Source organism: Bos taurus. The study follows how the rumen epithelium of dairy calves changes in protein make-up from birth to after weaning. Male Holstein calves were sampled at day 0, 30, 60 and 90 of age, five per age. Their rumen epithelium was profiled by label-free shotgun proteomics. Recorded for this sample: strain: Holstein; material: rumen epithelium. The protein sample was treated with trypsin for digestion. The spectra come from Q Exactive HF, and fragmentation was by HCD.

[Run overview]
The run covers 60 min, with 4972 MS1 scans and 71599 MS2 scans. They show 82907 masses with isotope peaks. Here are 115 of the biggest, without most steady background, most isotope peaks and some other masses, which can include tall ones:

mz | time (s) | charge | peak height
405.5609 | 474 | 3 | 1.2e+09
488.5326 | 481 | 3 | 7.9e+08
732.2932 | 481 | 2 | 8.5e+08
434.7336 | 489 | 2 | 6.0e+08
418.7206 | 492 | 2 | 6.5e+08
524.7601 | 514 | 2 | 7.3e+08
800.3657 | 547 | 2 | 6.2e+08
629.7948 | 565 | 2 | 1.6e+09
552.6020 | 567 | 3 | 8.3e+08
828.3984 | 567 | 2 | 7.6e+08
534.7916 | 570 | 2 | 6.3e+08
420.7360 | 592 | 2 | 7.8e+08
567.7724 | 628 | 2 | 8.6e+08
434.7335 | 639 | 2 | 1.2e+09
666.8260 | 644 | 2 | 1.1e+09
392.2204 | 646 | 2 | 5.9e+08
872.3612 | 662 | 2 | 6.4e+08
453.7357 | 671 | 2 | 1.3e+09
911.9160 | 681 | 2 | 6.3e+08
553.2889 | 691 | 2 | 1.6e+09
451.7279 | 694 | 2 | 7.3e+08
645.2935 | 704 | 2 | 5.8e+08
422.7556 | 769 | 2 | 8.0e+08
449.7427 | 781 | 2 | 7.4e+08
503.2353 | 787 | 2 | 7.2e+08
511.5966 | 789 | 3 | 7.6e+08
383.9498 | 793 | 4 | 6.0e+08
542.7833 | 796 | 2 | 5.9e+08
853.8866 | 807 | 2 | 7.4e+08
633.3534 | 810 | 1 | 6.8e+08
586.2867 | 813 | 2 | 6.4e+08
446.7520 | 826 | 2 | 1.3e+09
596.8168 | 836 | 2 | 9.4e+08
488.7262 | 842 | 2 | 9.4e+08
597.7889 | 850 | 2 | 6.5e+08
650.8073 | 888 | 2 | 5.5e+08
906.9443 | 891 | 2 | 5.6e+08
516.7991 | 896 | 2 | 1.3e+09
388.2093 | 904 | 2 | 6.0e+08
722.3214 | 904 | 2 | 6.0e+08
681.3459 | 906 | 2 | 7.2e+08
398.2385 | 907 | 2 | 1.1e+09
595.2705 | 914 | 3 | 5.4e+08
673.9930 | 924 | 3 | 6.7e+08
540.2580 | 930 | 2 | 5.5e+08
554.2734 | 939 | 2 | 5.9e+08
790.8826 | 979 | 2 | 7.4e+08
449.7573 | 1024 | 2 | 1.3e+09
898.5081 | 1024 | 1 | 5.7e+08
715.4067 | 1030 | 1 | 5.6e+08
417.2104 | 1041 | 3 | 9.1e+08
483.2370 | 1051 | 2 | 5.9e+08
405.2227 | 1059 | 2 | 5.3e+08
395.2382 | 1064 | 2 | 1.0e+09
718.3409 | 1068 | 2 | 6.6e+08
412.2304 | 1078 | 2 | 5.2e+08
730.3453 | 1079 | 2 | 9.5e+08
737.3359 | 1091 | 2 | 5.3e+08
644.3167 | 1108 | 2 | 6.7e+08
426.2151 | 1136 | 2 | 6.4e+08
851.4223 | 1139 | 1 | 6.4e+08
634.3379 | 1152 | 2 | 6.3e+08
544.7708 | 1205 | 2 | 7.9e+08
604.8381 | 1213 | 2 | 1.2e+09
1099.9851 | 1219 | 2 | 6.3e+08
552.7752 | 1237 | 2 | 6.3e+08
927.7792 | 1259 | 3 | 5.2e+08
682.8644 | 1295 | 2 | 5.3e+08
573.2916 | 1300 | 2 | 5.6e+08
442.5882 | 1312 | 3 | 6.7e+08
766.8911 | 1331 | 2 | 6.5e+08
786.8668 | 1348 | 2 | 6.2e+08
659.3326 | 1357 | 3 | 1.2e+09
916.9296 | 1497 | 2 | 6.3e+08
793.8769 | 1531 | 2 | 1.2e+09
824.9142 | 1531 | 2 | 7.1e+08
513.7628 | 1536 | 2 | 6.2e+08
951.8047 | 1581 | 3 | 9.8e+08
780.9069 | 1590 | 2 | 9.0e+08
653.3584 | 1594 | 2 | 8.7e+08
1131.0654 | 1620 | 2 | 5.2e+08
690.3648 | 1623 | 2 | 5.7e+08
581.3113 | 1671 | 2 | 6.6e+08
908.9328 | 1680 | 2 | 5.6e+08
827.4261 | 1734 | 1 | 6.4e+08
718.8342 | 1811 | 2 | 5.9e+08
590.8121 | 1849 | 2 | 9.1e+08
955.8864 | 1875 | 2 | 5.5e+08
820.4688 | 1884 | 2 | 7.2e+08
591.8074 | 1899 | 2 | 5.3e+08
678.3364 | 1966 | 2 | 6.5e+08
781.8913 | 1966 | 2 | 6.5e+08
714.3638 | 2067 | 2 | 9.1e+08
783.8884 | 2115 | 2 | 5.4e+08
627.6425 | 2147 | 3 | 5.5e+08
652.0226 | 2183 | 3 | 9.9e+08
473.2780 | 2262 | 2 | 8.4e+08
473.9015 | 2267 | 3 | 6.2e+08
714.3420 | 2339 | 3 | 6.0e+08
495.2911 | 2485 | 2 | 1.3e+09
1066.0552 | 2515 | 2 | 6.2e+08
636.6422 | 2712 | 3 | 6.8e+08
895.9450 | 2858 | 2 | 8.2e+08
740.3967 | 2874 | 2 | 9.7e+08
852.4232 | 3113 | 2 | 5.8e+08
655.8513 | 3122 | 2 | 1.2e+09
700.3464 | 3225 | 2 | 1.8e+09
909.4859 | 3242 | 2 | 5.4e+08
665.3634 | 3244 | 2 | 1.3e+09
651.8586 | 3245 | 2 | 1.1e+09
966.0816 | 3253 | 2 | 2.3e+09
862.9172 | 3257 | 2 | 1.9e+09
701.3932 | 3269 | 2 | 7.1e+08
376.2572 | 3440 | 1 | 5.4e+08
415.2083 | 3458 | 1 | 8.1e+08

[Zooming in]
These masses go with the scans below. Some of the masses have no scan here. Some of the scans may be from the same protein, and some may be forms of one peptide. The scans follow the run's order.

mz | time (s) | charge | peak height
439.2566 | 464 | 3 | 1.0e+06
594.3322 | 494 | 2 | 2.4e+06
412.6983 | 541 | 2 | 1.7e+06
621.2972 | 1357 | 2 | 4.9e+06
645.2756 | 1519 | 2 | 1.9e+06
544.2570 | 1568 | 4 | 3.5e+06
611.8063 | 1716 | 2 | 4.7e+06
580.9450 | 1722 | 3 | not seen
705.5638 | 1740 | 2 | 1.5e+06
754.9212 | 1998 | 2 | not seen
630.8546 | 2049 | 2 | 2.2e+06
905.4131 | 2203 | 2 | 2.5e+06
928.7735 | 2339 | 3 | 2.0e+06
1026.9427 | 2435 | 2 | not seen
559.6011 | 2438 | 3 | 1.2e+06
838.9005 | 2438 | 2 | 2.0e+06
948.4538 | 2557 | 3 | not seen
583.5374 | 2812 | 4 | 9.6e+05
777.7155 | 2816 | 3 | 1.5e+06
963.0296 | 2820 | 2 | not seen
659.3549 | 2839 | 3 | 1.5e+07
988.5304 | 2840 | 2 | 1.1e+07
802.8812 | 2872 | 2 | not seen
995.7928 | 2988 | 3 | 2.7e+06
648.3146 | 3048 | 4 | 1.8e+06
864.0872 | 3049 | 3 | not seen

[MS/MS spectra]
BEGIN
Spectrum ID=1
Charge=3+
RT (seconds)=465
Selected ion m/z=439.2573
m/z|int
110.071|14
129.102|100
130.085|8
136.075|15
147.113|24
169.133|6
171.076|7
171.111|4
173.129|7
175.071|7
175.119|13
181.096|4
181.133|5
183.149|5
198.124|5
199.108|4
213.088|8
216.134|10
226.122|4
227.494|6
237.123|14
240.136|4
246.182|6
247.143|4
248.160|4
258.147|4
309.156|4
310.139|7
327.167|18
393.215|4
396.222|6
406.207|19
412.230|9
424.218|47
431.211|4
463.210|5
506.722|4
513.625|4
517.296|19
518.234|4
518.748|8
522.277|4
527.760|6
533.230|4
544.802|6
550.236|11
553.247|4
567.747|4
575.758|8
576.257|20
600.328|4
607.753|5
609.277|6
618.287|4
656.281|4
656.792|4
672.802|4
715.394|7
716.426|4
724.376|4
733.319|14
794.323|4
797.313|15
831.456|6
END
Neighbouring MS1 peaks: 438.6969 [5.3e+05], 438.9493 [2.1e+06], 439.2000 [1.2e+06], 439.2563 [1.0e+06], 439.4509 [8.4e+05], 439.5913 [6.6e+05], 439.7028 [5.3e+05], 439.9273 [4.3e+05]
Proposed peptide: KVASVDAKPTATK (fairly confident)
From: Histone H1.1 (H1-1, G3N131)
Peak labels: 147.113 y1; 248.160 y2; 517.296 y5; 716.426 y7; 831.456 y8; 544.802 y11++; 600.328 b6; 129.102 y1-H2O; 130.085 y1-NH3

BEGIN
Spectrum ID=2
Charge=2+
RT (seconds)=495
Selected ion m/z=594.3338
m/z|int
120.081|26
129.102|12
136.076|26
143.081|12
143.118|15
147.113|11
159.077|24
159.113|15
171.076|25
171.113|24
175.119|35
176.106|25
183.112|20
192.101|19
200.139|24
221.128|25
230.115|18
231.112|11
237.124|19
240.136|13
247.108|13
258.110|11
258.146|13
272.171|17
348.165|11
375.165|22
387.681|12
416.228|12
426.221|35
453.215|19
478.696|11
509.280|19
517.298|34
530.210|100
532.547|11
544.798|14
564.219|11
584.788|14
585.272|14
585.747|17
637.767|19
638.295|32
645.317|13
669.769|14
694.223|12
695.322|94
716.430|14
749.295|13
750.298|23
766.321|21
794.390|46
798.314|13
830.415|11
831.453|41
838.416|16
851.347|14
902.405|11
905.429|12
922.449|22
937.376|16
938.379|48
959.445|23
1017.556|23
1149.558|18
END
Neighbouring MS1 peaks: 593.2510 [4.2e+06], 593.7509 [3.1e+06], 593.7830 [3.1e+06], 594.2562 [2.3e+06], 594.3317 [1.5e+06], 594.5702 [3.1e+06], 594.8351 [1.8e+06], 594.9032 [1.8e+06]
Compared with scan 1, this peptide measures about 128.10 Da lighter. Recurring here: scan 1's y1, y5, y7, y8 and y11++.
Proposed peptide: VASVDAKPTATK (confident)
From: Histone H1.1 (H1-1, G3N131)
Peak labels: 147.113 y1; 517.298 y5; 716.430 y7; 831.453 y8; 416.228 y8++; 1017.556 y10; 509.280 y10++; 544.798 y11++; 171.113 b2; 258.146 b3; 129.102 y1-H2O; 240.136 b3-H2O; 143.118 a2

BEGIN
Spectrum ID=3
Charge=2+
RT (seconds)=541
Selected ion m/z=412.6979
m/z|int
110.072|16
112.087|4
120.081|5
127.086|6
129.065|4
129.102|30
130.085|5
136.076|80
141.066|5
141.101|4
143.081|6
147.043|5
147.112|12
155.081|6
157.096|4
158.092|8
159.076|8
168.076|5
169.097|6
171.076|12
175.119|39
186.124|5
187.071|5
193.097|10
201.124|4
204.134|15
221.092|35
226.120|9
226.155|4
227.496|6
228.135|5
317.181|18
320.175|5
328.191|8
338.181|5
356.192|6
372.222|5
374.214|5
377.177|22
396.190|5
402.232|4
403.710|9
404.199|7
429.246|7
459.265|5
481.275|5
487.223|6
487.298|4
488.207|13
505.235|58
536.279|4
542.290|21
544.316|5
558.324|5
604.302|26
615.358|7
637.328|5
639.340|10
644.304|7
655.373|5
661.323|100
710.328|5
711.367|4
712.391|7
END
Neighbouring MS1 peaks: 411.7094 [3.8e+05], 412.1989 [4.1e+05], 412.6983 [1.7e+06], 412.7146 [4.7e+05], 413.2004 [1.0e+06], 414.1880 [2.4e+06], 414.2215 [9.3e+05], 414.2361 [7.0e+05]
Proposed peptide: YGVQSDR (confident)
From: Src substrate cortactin (CTTN, Q1RMR3)
Peak labels: 175.119 y1; 377.177 y3; 505.235 y4; 604.302 y5; 661.323 y6; 221.092 b2; 158.092 y1-NH3; 487.223 y4-H2O; 488.207 y4-NH3; 644.304 y6-NH3; 193.097 a2; 129.102 internal GV-CO; 157.096 internal GV; 228.135 internal VQ; 112.087 immonium R-NH3; 136.076 immonium Y

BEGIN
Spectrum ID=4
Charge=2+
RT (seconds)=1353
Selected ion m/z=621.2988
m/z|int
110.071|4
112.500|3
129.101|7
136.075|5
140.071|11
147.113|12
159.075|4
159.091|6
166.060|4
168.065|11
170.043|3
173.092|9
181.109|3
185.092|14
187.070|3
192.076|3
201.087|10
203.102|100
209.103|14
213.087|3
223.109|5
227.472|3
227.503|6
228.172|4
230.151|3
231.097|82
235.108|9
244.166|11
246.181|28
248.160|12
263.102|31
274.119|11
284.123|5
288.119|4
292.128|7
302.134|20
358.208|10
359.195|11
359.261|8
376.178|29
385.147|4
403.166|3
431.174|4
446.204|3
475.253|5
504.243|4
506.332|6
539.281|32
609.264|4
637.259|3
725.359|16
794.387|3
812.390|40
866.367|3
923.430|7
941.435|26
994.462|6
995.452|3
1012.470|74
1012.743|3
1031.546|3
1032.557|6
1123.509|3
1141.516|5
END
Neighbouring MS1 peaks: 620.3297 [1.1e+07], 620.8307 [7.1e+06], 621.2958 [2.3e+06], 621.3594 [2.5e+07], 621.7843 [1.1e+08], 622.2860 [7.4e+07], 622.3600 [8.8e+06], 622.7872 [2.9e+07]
Proposed peptide: AEVESWYQTK at M+1 (confident)
From: KRT85 protein (KRT85, A6QP32)
Peak labels: 147.113 y1; 248.160 y2; 539.281 y4; 725.359 y5; 812.390 y6; 941.435 y7; 201.087 b2; 129.101 y1-H2O; 230.151 y2-H2O; 358.208 y3-H2O; 359.195 y3-NH3; 794.387 y6-H2O; 923.430 y7-H2O; 173.092 a2; 136.075 immonium Y; 159.091 immonium W

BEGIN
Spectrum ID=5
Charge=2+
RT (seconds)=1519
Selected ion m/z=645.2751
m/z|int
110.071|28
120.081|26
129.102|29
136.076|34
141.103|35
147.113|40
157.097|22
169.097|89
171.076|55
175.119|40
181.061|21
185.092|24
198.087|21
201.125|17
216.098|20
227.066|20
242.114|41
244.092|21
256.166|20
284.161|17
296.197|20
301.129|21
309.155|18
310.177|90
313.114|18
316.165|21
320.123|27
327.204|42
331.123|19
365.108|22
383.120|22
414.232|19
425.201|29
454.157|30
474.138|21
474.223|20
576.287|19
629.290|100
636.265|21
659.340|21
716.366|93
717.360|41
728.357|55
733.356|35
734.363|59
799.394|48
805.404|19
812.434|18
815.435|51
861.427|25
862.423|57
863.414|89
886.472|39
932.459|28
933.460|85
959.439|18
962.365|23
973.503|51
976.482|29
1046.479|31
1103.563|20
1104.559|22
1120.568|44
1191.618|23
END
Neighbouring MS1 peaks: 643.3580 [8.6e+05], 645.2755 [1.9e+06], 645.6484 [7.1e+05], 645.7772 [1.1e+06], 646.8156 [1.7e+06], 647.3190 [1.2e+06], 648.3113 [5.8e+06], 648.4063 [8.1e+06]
Proposed peptide: QDSC[+57.0215]AVGFDYK (confident)
From: Src substrate cortactin (CTTN, Q1RMR3)
Peak labels: 147.113 y1; 310.177 y2; 425.201 y3; 629.290 y5; 728.357 y6; 799.394 y7; 959.439 y8; 244.092 b2; 331.123 b3; 129.102 y1-H2O; 227.066 b2-NH3; 313.114 b3-H2O; 962.365 b9-H2O; 216.098 a2; 636.265 p-H2O++; 320.123 internal GFD; 120.081 immonium F; 136.076 immonium Y

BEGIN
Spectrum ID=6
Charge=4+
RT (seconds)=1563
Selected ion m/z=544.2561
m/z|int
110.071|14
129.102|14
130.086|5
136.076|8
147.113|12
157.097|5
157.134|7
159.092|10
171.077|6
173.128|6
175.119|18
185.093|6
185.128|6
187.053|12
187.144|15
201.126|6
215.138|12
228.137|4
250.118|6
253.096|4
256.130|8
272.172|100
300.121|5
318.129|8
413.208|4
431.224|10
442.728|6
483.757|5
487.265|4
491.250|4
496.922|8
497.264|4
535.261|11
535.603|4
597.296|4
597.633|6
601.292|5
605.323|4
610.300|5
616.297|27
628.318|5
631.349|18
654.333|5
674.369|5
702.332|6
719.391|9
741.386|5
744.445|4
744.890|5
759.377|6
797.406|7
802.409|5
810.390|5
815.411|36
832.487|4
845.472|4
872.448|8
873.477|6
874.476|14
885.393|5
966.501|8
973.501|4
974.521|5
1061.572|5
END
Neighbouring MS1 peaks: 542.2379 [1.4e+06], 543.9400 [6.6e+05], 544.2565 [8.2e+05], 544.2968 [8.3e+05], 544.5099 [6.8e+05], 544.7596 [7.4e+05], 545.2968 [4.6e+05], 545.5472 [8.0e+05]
Proposed peptide: C[+39.9949]ALGWDHQEKPQLHESQK (doubtful)
From: Src substrate cortactin (CTTN, Q1RMR3), if the peptide is right
Peak labels: 147.113 y1; 491.250 y4; 741.386 y6; 966.501 y8; 483.757 y8++; 744.890 y12++; 496.922 y12+++; 802.409 y13++; 535.261 y13+++; 597.296 y14+++; 616.297 y15+++; 129.102 y1-H2O; 130.086 y1-NH3; 610.300 y5-H2O; 187.053 a2; 110.071 immonium H; 159.092 immonium W; 597.633 y14+++ M+1

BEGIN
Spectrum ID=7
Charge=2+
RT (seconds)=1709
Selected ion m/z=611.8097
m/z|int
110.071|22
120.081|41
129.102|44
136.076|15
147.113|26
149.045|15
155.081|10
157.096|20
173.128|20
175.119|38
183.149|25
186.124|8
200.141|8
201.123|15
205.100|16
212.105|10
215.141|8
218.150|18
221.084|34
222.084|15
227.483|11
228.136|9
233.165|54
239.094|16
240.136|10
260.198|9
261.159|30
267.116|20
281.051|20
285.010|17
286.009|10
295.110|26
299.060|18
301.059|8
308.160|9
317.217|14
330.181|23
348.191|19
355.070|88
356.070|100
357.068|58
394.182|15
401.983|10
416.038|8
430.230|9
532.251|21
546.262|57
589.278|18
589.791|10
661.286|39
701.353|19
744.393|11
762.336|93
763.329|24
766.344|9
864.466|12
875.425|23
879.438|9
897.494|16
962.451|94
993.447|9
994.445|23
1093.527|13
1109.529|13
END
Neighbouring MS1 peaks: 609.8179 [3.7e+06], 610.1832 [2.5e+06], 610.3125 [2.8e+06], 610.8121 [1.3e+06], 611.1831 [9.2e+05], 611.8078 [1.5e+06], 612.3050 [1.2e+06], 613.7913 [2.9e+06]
Proposed peptide: KVDLIC[+57.0215]DAMR at M+2 (tentative)
From: Elongator complex protein 1 (ELP1, E1BBQ3), if the peptide is right
Peak labels: 175.119 y1; 993.447 y8; 994.445 y8 M+1

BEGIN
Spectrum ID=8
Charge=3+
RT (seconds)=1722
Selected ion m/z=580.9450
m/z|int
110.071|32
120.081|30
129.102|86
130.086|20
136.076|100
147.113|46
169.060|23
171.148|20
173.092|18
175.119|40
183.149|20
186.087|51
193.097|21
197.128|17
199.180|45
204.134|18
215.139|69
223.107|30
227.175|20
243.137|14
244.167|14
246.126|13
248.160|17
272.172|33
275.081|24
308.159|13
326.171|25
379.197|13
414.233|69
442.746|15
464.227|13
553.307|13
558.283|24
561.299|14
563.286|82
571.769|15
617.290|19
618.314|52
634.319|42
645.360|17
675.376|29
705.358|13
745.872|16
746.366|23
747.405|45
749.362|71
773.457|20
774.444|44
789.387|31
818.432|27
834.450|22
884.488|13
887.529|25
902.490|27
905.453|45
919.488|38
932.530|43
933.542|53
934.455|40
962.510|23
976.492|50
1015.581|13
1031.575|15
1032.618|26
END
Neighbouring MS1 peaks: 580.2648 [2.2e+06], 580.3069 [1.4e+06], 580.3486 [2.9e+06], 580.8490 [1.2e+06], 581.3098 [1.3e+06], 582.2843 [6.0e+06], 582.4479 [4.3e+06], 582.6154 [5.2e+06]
Proposed peptide: YSGSDDTIEKEDLLR (confident)
From: Protein S100-A7 (S100A7, Q28050)
Peak labels: 175.119 y1; 645.360 y5; 773.457 y6; 902.490 y7; 1015.581 y8; 745.872 y13++; 789.387 y14++; 884.488 y7-H2O; 442.746 y7-H2O++; 223.107 a2; 136.076 immonium Y

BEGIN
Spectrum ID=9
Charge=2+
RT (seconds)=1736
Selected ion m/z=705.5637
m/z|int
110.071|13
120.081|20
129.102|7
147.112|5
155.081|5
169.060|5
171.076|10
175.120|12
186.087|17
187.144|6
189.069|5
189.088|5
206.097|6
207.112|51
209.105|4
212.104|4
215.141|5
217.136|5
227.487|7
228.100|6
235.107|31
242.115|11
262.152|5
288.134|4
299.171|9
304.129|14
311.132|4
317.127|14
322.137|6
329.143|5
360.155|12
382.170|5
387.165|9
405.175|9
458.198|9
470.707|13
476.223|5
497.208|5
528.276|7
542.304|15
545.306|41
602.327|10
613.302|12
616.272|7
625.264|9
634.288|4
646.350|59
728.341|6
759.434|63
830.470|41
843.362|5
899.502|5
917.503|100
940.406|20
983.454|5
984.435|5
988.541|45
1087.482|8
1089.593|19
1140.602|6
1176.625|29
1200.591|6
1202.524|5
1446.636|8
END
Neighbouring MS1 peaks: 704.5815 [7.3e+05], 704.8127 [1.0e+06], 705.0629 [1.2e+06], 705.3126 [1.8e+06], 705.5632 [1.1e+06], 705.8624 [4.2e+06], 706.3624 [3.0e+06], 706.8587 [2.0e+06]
Proposed peptide: not identified
Part of the spectrum fits: MGQAGSTISNSHAQPFDFPDDHQNSK, 4+, precursor 704.81. Ions: 147.112 y1; 189.069 b2; 317.127 b3; 613.302 y5; 843.362 y7; 940.406 y8; 1087.482 y9; 1446.636 y12

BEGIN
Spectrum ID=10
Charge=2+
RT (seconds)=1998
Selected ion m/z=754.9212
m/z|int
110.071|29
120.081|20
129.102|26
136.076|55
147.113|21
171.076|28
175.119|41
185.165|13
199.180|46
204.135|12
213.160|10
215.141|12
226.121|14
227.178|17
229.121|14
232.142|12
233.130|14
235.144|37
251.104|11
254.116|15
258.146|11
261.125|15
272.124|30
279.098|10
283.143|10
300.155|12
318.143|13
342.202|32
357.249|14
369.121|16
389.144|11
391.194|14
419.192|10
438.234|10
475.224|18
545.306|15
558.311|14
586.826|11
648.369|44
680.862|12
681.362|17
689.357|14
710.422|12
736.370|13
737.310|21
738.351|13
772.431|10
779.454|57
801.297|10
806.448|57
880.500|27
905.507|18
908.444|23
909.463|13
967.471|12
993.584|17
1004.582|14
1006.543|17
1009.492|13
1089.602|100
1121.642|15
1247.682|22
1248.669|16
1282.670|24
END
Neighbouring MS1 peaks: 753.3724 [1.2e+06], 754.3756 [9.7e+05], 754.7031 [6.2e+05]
Proposed peptide: LLDYVEKPLYQK (confident)
From: Serine/threonine-protein kinase VRK1 (VRK1, Q32PI1)
Peak labels: 147.113 y1; 438.234 y3; 648.369 y5; 905.507 y7; 1004.582 y8; 1282.670 y10; 227.178 b2; 342.202 b3; 129.102 y1-H2O; 258.146 y2-NH3; 199.180 a2; 136.076 immonium Y

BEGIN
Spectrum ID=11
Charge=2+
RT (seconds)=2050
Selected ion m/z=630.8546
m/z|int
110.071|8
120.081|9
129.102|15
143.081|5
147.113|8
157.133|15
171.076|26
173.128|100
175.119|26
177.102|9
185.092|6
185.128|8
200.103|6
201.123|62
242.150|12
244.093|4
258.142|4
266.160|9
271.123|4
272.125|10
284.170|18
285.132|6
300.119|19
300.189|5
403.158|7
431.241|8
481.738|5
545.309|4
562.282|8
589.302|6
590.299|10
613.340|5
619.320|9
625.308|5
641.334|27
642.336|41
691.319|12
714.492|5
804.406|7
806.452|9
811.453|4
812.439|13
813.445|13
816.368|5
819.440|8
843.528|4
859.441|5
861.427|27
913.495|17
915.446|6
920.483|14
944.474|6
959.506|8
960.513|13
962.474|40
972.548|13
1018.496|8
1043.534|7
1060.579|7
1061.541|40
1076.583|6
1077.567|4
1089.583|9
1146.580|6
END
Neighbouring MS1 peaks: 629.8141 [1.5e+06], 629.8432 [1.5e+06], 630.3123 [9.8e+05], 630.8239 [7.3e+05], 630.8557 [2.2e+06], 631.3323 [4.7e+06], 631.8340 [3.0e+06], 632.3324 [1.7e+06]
Proposed peptide: ALGVTTVAAQAMK (fairly confident)
From: L-serine dehydratase/L-threonine deaminase (SDS, Q0VCW4)
Peak labels: 147.113 y1; 619.320 y6; 819.440 y8; 920.483 y9; 1076.583 y11; 185.128 b2; 242.150 b3; 129.102 y1-H2O; 157.133 a2
Looks chimeric with: TVVTGIEMFHK, 2+, precursor 631.33. Ions: 201.123 b2; 284.170 y2; 431.241 y3; 562.282 y4; 691.319 y5; 804.406 y6; 861.427 y7; 962.474 y8; 1061.541 y9

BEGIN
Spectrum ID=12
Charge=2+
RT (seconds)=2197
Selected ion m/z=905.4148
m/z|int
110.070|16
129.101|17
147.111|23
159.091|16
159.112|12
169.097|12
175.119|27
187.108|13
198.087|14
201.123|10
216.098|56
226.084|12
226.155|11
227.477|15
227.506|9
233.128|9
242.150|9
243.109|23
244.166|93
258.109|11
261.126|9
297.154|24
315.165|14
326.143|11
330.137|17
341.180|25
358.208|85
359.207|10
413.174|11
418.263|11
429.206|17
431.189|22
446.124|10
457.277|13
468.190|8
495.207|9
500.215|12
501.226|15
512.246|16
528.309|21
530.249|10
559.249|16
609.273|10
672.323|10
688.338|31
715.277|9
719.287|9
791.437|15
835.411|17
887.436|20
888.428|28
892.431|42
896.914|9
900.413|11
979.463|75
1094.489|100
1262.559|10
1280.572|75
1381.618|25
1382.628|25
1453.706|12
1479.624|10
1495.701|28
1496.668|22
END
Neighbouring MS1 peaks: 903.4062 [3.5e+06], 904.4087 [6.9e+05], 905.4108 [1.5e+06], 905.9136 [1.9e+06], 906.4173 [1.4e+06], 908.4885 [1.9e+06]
Proposed peptide: VSQNTWDSGFC[+57.0215]AVNPK (confident)
From: Coronin-1A (CORO1A, Q92176)
Peak labels: 147.111 y1; 244.166 y2; 358.208 y3; 457.277 y4; 528.309 y5; 688.338 y6; 835.411 y7; 892.431 y8; 979.463 y9; 1094.489 y10; 1280.572 y11; 1381.618 y12; 187.108 b2; 315.165 b3; 429.206 b4; 530.249 b5; 129.101 y1-H2O; 226.155 y2-H2O; 341.180 y3-NH3; 1262.559 y11-H2O; 169.097 b2-H2O; 297.154 b3-H2O; 512.246 b5-H2O; 159.112 a2; 896.914 p-NH3++; 198.087 internal SQ-H2O; 216.098 internal SQ; 243.109 internal QN; 330.137 internal SQN; 431.189 internal SQNT; 159.091 immonium W; 1382.628 y12 M+1

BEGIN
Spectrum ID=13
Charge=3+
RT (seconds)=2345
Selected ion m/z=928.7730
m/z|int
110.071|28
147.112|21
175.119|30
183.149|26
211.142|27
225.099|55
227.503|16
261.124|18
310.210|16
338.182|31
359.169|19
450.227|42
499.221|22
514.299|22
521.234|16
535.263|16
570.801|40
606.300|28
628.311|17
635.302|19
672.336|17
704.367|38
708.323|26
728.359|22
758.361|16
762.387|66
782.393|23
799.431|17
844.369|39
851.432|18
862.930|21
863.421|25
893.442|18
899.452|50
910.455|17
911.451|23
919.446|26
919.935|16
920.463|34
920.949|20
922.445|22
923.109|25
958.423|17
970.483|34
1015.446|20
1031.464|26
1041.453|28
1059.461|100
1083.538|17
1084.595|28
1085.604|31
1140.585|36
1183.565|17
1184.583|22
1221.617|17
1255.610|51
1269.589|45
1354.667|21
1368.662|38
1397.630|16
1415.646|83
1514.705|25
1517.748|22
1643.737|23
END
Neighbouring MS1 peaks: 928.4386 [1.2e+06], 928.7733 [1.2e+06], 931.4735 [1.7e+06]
Proposed peptide: RGGIC[+57.0215]QGDGGTPLVC[+57.0215]N[+0.9840]GLAHGVASWSR at M+1 (fairly confident)
From: Azurocidin (AZU1, A0AAA9RU90)
Peak labels: 175.119 y1; 535.263 y4; 606.300 y5; 762.387 y7; 899.452 y8; 450.227 y8++; 970.483 y9; 1140.585 y11; 570.801 y11++; 1255.610 y12; 628.311 y12++; 1415.646 y13; 708.323 y13++; 1514.705 y14; 862.930 y16++; 672.336 b6; 844.369 b8; 958.423 b10; 1059.461 b11; 1269.589 b13; 635.302 b13++; 1368.662 b14; 1643.737 b16; 1397.630 y13-H2O; 1041.453 b11-H2O; 521.234 b11-H2O++; 1031.464 b21-NH3++; 922.445 p-H2O+++; 183.149 internal PL-CO; 211.142 internal PL; 310.210 internal PLV; 110.071 immonium H

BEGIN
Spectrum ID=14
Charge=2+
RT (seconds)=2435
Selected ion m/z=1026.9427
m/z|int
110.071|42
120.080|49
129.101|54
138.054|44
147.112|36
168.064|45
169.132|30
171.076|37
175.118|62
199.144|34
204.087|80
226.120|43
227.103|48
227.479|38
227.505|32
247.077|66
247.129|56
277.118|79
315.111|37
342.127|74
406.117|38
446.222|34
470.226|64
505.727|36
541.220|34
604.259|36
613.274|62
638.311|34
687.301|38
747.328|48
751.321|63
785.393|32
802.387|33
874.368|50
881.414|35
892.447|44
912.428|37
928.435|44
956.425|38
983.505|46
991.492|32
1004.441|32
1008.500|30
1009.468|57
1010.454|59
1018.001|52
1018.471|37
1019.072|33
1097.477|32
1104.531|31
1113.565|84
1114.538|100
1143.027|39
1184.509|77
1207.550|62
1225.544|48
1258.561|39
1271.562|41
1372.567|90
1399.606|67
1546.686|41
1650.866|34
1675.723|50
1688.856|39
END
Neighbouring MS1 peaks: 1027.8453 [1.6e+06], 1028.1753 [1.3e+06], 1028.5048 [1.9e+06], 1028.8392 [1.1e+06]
Proposed peptide: SSPEDKPAGGEESQFEMDI (fairly confident)
From: Eukaryotic translation initiation factor 4E-binding protein 1 (EIF4EBP1, Q0P5A7)
Peak labels: 247.129 y2; 1184.509 b12; 1271.562 b13; 1399.606 b14; 1546.686 b15; 1675.723 b16; 120.080 immonium F

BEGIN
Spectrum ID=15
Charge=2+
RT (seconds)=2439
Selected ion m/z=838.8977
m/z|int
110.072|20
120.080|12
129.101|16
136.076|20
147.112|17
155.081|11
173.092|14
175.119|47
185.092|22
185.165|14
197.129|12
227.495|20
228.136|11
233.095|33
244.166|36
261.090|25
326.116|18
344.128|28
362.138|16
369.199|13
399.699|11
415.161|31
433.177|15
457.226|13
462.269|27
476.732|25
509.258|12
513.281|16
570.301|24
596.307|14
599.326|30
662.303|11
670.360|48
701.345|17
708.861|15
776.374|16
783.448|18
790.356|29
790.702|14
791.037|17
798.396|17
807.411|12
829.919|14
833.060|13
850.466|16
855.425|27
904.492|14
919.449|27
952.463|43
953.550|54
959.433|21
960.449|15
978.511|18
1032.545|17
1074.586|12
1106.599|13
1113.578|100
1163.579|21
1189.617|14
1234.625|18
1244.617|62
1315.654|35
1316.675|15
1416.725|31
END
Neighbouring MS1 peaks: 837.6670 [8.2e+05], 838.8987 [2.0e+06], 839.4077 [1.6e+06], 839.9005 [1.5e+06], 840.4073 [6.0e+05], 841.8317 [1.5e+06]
Proposed peptide: EMTAMC[+57.0215]LGLAHSLSR (confident)
From: Nucleolar protein 58 (NOP58, A0AAA9S0J8)
Peak labels: 175.119 y1; 462.269 y4; 599.326 y5; 670.360 y6; 783.448 y7; 953.550 y9; 1113.578 y10; 1244.617 y11; 1315.654 y12; 1416.725 y13; 708.861 y13++; 261.090 b2; 362.138 b3; 433.177 b4; 344.128 b3-H2O; 415.161 b4-H2O; 233.095 a2; 155.081 internal TA-H2O; 173.092 internal TA; 110.072 immonium H

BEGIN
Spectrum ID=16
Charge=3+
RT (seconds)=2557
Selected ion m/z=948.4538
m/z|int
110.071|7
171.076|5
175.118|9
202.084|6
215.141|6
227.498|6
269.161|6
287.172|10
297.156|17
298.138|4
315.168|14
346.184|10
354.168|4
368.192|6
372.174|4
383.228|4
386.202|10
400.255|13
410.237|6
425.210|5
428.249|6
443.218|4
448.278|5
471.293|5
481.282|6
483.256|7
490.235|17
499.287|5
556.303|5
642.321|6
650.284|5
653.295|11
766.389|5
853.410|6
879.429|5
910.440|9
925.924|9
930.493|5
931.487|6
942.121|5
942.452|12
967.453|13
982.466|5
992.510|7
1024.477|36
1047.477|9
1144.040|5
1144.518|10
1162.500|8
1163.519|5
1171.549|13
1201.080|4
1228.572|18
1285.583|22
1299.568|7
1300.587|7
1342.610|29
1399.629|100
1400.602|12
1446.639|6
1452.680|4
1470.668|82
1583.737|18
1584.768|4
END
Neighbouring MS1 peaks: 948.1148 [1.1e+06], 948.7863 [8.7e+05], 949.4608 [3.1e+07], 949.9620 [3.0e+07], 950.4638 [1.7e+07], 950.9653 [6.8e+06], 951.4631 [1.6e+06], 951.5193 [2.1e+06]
Proposed peptide: ELEALGHELPGHLFHDDELQTDGNR at M+1 (confident)
From: BH3-interacting domain death agonist (BID, F6QP63)
Peak labels: 175.118 y1; 346.184 y3; 1047.477 y9; 1162.500 y10; 1299.568 y11; 650.284 y11++; 1446.639 y12; 925.924 y16++; 982.466 y17++; 1144.040 y20++; 1300.587 y23++; 372.174 b3; 443.218 b4; 556.303 b5; 879.429 b8; 992.510 b9; 642.321 b12++; 354.168 b3-H2O; 425.210 b4-H2O; 215.141 a2; 942.121 p-H2O+++; 942.452 p-NH3+++; 110.071 immonium H

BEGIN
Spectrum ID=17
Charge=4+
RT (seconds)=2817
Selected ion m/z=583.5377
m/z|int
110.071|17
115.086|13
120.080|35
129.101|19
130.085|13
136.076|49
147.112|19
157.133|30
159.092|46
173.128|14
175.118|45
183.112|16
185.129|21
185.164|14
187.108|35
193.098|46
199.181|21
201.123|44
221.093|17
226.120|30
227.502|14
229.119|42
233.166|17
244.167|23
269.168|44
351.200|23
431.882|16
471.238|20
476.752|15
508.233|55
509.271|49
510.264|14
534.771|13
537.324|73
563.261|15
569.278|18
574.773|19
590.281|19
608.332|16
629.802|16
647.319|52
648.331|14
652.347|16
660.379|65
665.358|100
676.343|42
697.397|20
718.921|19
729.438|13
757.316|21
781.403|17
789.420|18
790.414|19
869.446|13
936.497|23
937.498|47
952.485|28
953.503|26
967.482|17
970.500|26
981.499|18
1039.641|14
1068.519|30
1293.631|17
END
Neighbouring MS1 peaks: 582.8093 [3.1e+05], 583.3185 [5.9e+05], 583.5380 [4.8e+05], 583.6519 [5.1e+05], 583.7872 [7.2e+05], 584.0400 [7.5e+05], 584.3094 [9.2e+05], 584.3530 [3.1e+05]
Proposed peptide: GYIWNYGALPQTWEDPHRK (fairly confident)
From: inorganic diphosphatase (PPA2, A0A3Q1LXA8)
Peak labels: 147.112 y1; 537.324 y4; 269.168 y4++; 652.347 y5; 781.403 y6; 967.482 y7; 1068.519 y8; 534.771 y8++; 1293.631 y10; 647.319 y10++; 431.882 y10+++; 569.278 y18++++; 221.093 b2; 129.101 y1-H2O; 130.085 y1-NH3; 590.281 y9-NH3++; 193.098 a2; 757.316 internal PQTWED; 110.071 immonium H; 136.076 immonium Y; 159.092 immonium W

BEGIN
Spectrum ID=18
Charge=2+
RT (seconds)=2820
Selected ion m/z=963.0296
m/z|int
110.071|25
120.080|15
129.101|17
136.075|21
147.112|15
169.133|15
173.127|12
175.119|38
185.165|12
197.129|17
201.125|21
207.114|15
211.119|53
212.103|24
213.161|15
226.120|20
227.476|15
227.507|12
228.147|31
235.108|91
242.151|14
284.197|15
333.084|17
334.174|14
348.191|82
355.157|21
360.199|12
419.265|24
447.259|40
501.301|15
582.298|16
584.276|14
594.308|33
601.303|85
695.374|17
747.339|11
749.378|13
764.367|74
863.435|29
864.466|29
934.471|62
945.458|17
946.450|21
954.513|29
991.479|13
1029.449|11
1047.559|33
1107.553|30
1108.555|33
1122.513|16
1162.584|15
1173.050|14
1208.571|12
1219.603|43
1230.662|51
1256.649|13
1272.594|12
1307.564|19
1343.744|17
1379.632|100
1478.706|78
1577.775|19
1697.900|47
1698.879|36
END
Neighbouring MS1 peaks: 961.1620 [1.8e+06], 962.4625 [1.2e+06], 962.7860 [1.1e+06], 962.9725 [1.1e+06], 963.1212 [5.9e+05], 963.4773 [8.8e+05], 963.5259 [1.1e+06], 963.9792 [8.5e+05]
Proposed peptide: ARPQELPFLASIQNQGR (fairly confident)
From: Azurocidin (AZU1, A0AAA9RU90)
Peak labels: 175.119 y1; 360.199 y3; 1230.662 y11; 1343.744 y12; 1697.900 y15; 228.147 b2; 582.298 b5; 695.374 b6; 211.119 b2-NH3; 954.513 p-NH3++; 120.080 immonium F

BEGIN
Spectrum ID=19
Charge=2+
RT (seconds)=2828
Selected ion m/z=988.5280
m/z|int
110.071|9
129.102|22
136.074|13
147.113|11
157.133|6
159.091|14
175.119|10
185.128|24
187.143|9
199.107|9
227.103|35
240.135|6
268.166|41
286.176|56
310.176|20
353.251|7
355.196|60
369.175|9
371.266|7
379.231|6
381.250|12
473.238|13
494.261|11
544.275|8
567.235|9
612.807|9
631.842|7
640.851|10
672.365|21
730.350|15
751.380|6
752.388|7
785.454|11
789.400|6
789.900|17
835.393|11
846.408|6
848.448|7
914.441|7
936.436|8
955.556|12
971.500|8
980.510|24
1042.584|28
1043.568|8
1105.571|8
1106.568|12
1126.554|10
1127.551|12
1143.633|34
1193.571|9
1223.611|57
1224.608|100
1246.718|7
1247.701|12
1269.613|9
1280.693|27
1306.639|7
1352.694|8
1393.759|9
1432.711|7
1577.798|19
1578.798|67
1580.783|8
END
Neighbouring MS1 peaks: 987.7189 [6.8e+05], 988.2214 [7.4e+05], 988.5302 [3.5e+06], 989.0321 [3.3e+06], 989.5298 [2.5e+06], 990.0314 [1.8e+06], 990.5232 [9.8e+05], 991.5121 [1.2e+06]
Proposed peptide: LATLPEKPPAIDWAYYK (confident)
From: ATP synthase peripheral stalk subunit d, mitochondrial (ATP5PD, P13620)
Peak labels: 147.113 y1; 310.176 y2; 473.238 y3; 544.275 y4; 730.350 y5; 1126.554 y9; 1223.611 y10; 1577.798 y13; 789.400 y13++; 185.128 b2; 286.176 b3; 129.102 y1-H2O; 268.166 b3-H2O; 381.250 b4-H2O; 157.133 a2; 355.196 internal PEK; 379.231 internal PPAI; 494.261 internal PPAID; 136.074 immonium Y; 159.091 immonium W; 1127.551 y9 M+1

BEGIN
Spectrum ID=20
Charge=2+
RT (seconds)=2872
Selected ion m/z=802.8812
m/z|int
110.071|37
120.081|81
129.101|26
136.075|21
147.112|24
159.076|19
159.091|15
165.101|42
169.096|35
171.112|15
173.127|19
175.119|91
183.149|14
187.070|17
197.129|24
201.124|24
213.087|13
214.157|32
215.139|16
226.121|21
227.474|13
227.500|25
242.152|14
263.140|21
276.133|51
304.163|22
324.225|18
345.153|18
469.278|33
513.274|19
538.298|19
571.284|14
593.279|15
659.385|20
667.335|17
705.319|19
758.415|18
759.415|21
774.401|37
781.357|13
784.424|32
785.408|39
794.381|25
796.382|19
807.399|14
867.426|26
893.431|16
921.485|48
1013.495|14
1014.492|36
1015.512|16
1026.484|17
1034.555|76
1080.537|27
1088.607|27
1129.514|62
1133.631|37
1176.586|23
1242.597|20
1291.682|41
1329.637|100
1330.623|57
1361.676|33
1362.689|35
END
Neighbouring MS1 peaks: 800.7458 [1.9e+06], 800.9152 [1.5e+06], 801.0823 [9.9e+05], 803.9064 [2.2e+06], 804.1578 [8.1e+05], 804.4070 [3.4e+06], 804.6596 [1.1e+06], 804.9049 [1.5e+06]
Proposed peptide: FQSIDFAEEVYTR (confident)
From: Guanine deaminase (GDA, A0AAA9S969)
Peak labels: 175.119 y1; 538.298 y4; 667.335 y5; 796.382 y6; 867.426 y7; 1014.492 y8; 1129.514 y9; 1242.597 y10; 1329.637 y11; 276.133 b2; 345.153 b3-H2O; 120.081 immonium F; 136.075 immonium Y

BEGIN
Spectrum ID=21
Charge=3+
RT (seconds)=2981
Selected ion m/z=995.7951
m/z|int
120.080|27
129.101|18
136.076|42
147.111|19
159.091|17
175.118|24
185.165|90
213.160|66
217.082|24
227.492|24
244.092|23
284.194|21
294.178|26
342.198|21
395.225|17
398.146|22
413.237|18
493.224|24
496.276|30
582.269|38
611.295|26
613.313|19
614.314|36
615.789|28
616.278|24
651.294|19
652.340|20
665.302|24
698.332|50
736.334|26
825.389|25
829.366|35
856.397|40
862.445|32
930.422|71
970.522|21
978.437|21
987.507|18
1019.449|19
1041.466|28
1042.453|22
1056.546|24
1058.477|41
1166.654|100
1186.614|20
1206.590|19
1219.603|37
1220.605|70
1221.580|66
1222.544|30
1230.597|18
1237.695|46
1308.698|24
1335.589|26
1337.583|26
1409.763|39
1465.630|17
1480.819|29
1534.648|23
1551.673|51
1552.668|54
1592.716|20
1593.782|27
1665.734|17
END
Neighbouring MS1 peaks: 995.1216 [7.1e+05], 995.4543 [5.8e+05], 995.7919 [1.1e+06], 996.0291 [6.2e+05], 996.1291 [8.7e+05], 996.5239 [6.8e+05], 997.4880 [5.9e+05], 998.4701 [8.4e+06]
Proposed peptide: unidentified

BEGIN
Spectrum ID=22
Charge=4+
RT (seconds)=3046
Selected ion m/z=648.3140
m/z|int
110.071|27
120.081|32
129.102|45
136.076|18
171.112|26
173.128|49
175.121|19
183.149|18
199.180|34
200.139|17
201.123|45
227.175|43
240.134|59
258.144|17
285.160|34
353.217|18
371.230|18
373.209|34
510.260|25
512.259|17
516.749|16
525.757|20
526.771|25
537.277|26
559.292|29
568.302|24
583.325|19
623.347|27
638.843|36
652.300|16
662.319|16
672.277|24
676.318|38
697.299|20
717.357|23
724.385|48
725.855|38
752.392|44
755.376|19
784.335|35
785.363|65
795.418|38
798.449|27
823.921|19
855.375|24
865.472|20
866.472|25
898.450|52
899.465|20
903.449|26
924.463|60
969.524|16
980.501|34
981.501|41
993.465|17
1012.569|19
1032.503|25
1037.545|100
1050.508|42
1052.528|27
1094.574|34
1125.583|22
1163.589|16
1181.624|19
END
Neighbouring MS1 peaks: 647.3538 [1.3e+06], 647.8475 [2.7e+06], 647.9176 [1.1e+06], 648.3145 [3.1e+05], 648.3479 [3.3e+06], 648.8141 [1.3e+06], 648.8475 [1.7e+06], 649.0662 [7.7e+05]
Proposed peptide: HFC[+57.0215]GGALIHPNFVLTAASC[+57.0215]FQSR (fairly confident)
From: Azurocidin (AZU1, A0AAA9RU90)
Peak labels: 175.121 y1; 537.277 y4; 697.299 y5; 784.335 y6; 855.375 y7; 924.463 y16++; 993.465 b9; 676.318 b12++; 725.855 b13++; 823.921 b15-H2O++; 110.071 immonium H; 120.081 immonium F
Looks chimeric with: LSLDIEIATYR, 2+, precursor 647.35. Ions: 201.123 b2; 623.347 y5; 752.392 y6; 865.472 y7; 980.501 y8

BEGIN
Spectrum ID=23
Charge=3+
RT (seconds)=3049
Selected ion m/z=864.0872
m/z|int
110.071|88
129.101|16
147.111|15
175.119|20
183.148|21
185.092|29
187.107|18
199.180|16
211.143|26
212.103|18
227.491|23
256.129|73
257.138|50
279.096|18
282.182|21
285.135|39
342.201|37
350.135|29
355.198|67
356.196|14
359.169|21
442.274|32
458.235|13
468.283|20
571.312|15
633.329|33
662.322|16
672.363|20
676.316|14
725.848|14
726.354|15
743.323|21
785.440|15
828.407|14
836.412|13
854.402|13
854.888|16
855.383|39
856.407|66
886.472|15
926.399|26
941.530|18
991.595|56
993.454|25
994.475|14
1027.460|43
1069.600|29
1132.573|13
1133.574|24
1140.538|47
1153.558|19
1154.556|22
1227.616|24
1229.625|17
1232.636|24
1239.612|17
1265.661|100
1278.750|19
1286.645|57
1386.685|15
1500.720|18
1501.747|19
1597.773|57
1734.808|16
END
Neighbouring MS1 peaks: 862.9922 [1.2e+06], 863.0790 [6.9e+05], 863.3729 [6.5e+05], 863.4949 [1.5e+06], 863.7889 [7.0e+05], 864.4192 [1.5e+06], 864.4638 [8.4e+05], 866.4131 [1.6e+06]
The same neutral mass as scan 22, in a different charge state and at about the same time. The peaks in common include scan 22's b9, b12++, b13++, y1 and y7.
Proposed peptide: HFC[+57.0215]GGALIHPNFVLTAASC[+57.0215]FQSR (confident)
From: Azurocidin (AZU1, A0AAA9RU90)
Peak labels: 175.119 y1; 855.383 y7; 926.399 y8; 1027.460 y9; 1140.538 y10; 1239.612 y11; 1386.685 y12; 1500.720 y13; 1597.773 y14; 1734.808 y15; 1153.558 y21++; 285.135 b2; 743.323 b7; 856.407 b8; 993.454 b9; 676.316 b12++; 725.848 b13++; 257.138 a2; 359.169 internal PNF; 458.235 internal PNFV; 110.071 immonium H; 726.354 b13++ M+1

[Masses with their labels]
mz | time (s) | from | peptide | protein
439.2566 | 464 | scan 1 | KVASVDAKPTATK | H1-1
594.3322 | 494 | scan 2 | VASVDAKPTATK | H1-1
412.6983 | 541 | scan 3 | YGVQSDR | CTTN
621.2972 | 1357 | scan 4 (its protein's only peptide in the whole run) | AEVESWYQTK at M+1 | KRT85 (rests on one peptide)
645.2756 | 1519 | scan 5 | QDSC[+57.0215]AVGFDYK | CTTN
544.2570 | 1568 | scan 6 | C[+39.9949]ALGWDHQEKPQLHESQK (only a guess) | CTTN, if the peptide is right
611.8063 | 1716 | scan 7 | KVDLIC[+57.0215]DAMR at M+2 (only a guess) | ELP1, if the peptide is right
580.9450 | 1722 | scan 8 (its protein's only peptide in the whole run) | YSGSDDTIEKEDLLR | S100A7 (rests on one peptide)
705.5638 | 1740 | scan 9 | unassigned | -
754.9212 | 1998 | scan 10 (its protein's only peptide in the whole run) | LLDYVEKPLYQK | VRK1 (rests on one peptide)
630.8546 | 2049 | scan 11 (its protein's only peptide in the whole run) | ALGVTTVAAQAMK | SDS (rests on one peptide)
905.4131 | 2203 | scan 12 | VSQNTWDSGFC[+57.0215]AVNPK | CORO1A
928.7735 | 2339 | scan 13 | RGGIC[+57.0215]QGDGGTPLVC[+57.0215]N[+0.9840]GLAHGVASWSR at M+1 | AZU1
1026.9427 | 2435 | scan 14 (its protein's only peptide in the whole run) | SSPEDKPAGGEESQFEMDI | EIF4EBP1 (rests on one peptide)
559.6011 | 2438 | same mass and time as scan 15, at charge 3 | EMTAMC[+57.0215]LGLAHSLSR | NOP58
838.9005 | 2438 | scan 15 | EMTAMC[+57.0215]LGLAHSLSR | NOP58
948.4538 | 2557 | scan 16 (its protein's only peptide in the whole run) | ELEALGHELPGHLFHDDELQTDGNR at M+1 | BID (rests on one peptide)
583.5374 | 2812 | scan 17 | GYIWNYGALPQTWEDPHRK | PPA2
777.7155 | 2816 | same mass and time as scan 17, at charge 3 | GYIWNYGALPQTWEDPHRK | PPA2
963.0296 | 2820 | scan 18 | ARPQELPFLASIQNQGR | AZU1
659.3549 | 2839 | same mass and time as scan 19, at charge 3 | LATLPEKPPAIDWAYYK | ATP5PD
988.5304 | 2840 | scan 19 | LATLPEKPPAIDWAYYK | ATP5PD
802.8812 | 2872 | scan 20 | FQSIDFAEEVYTR | GDA
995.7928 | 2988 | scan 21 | unassigned | -
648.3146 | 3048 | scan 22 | HFC[+57.0215]GGALIHPNFVLTAASC[+57.0215]FQSR | AZU1
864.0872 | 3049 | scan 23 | HFC[+57.0215]GGALIHPNFVLTAASC[+57.0215]FQSR | AZU1

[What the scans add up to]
- Scans 1 and 2: 2 peptides of Histone H1.1 (H1-1, G3N131). These scans cover residues 113-125 of its 218 residues.
- Scans 3 and 5: 2 peptides of Src substrate cortactin (CTTN, Q1RMR3). These scans cover residues 162-168 and 280-290 of its 538 residues. Scan 6 may belong here too.
- Scans 13, 18, 22 and 23: 3 peptides of Azurocidin (AZU1, A0AAA9RU90). These scans cover residues 239-278 and 398-424 of its 452 residues.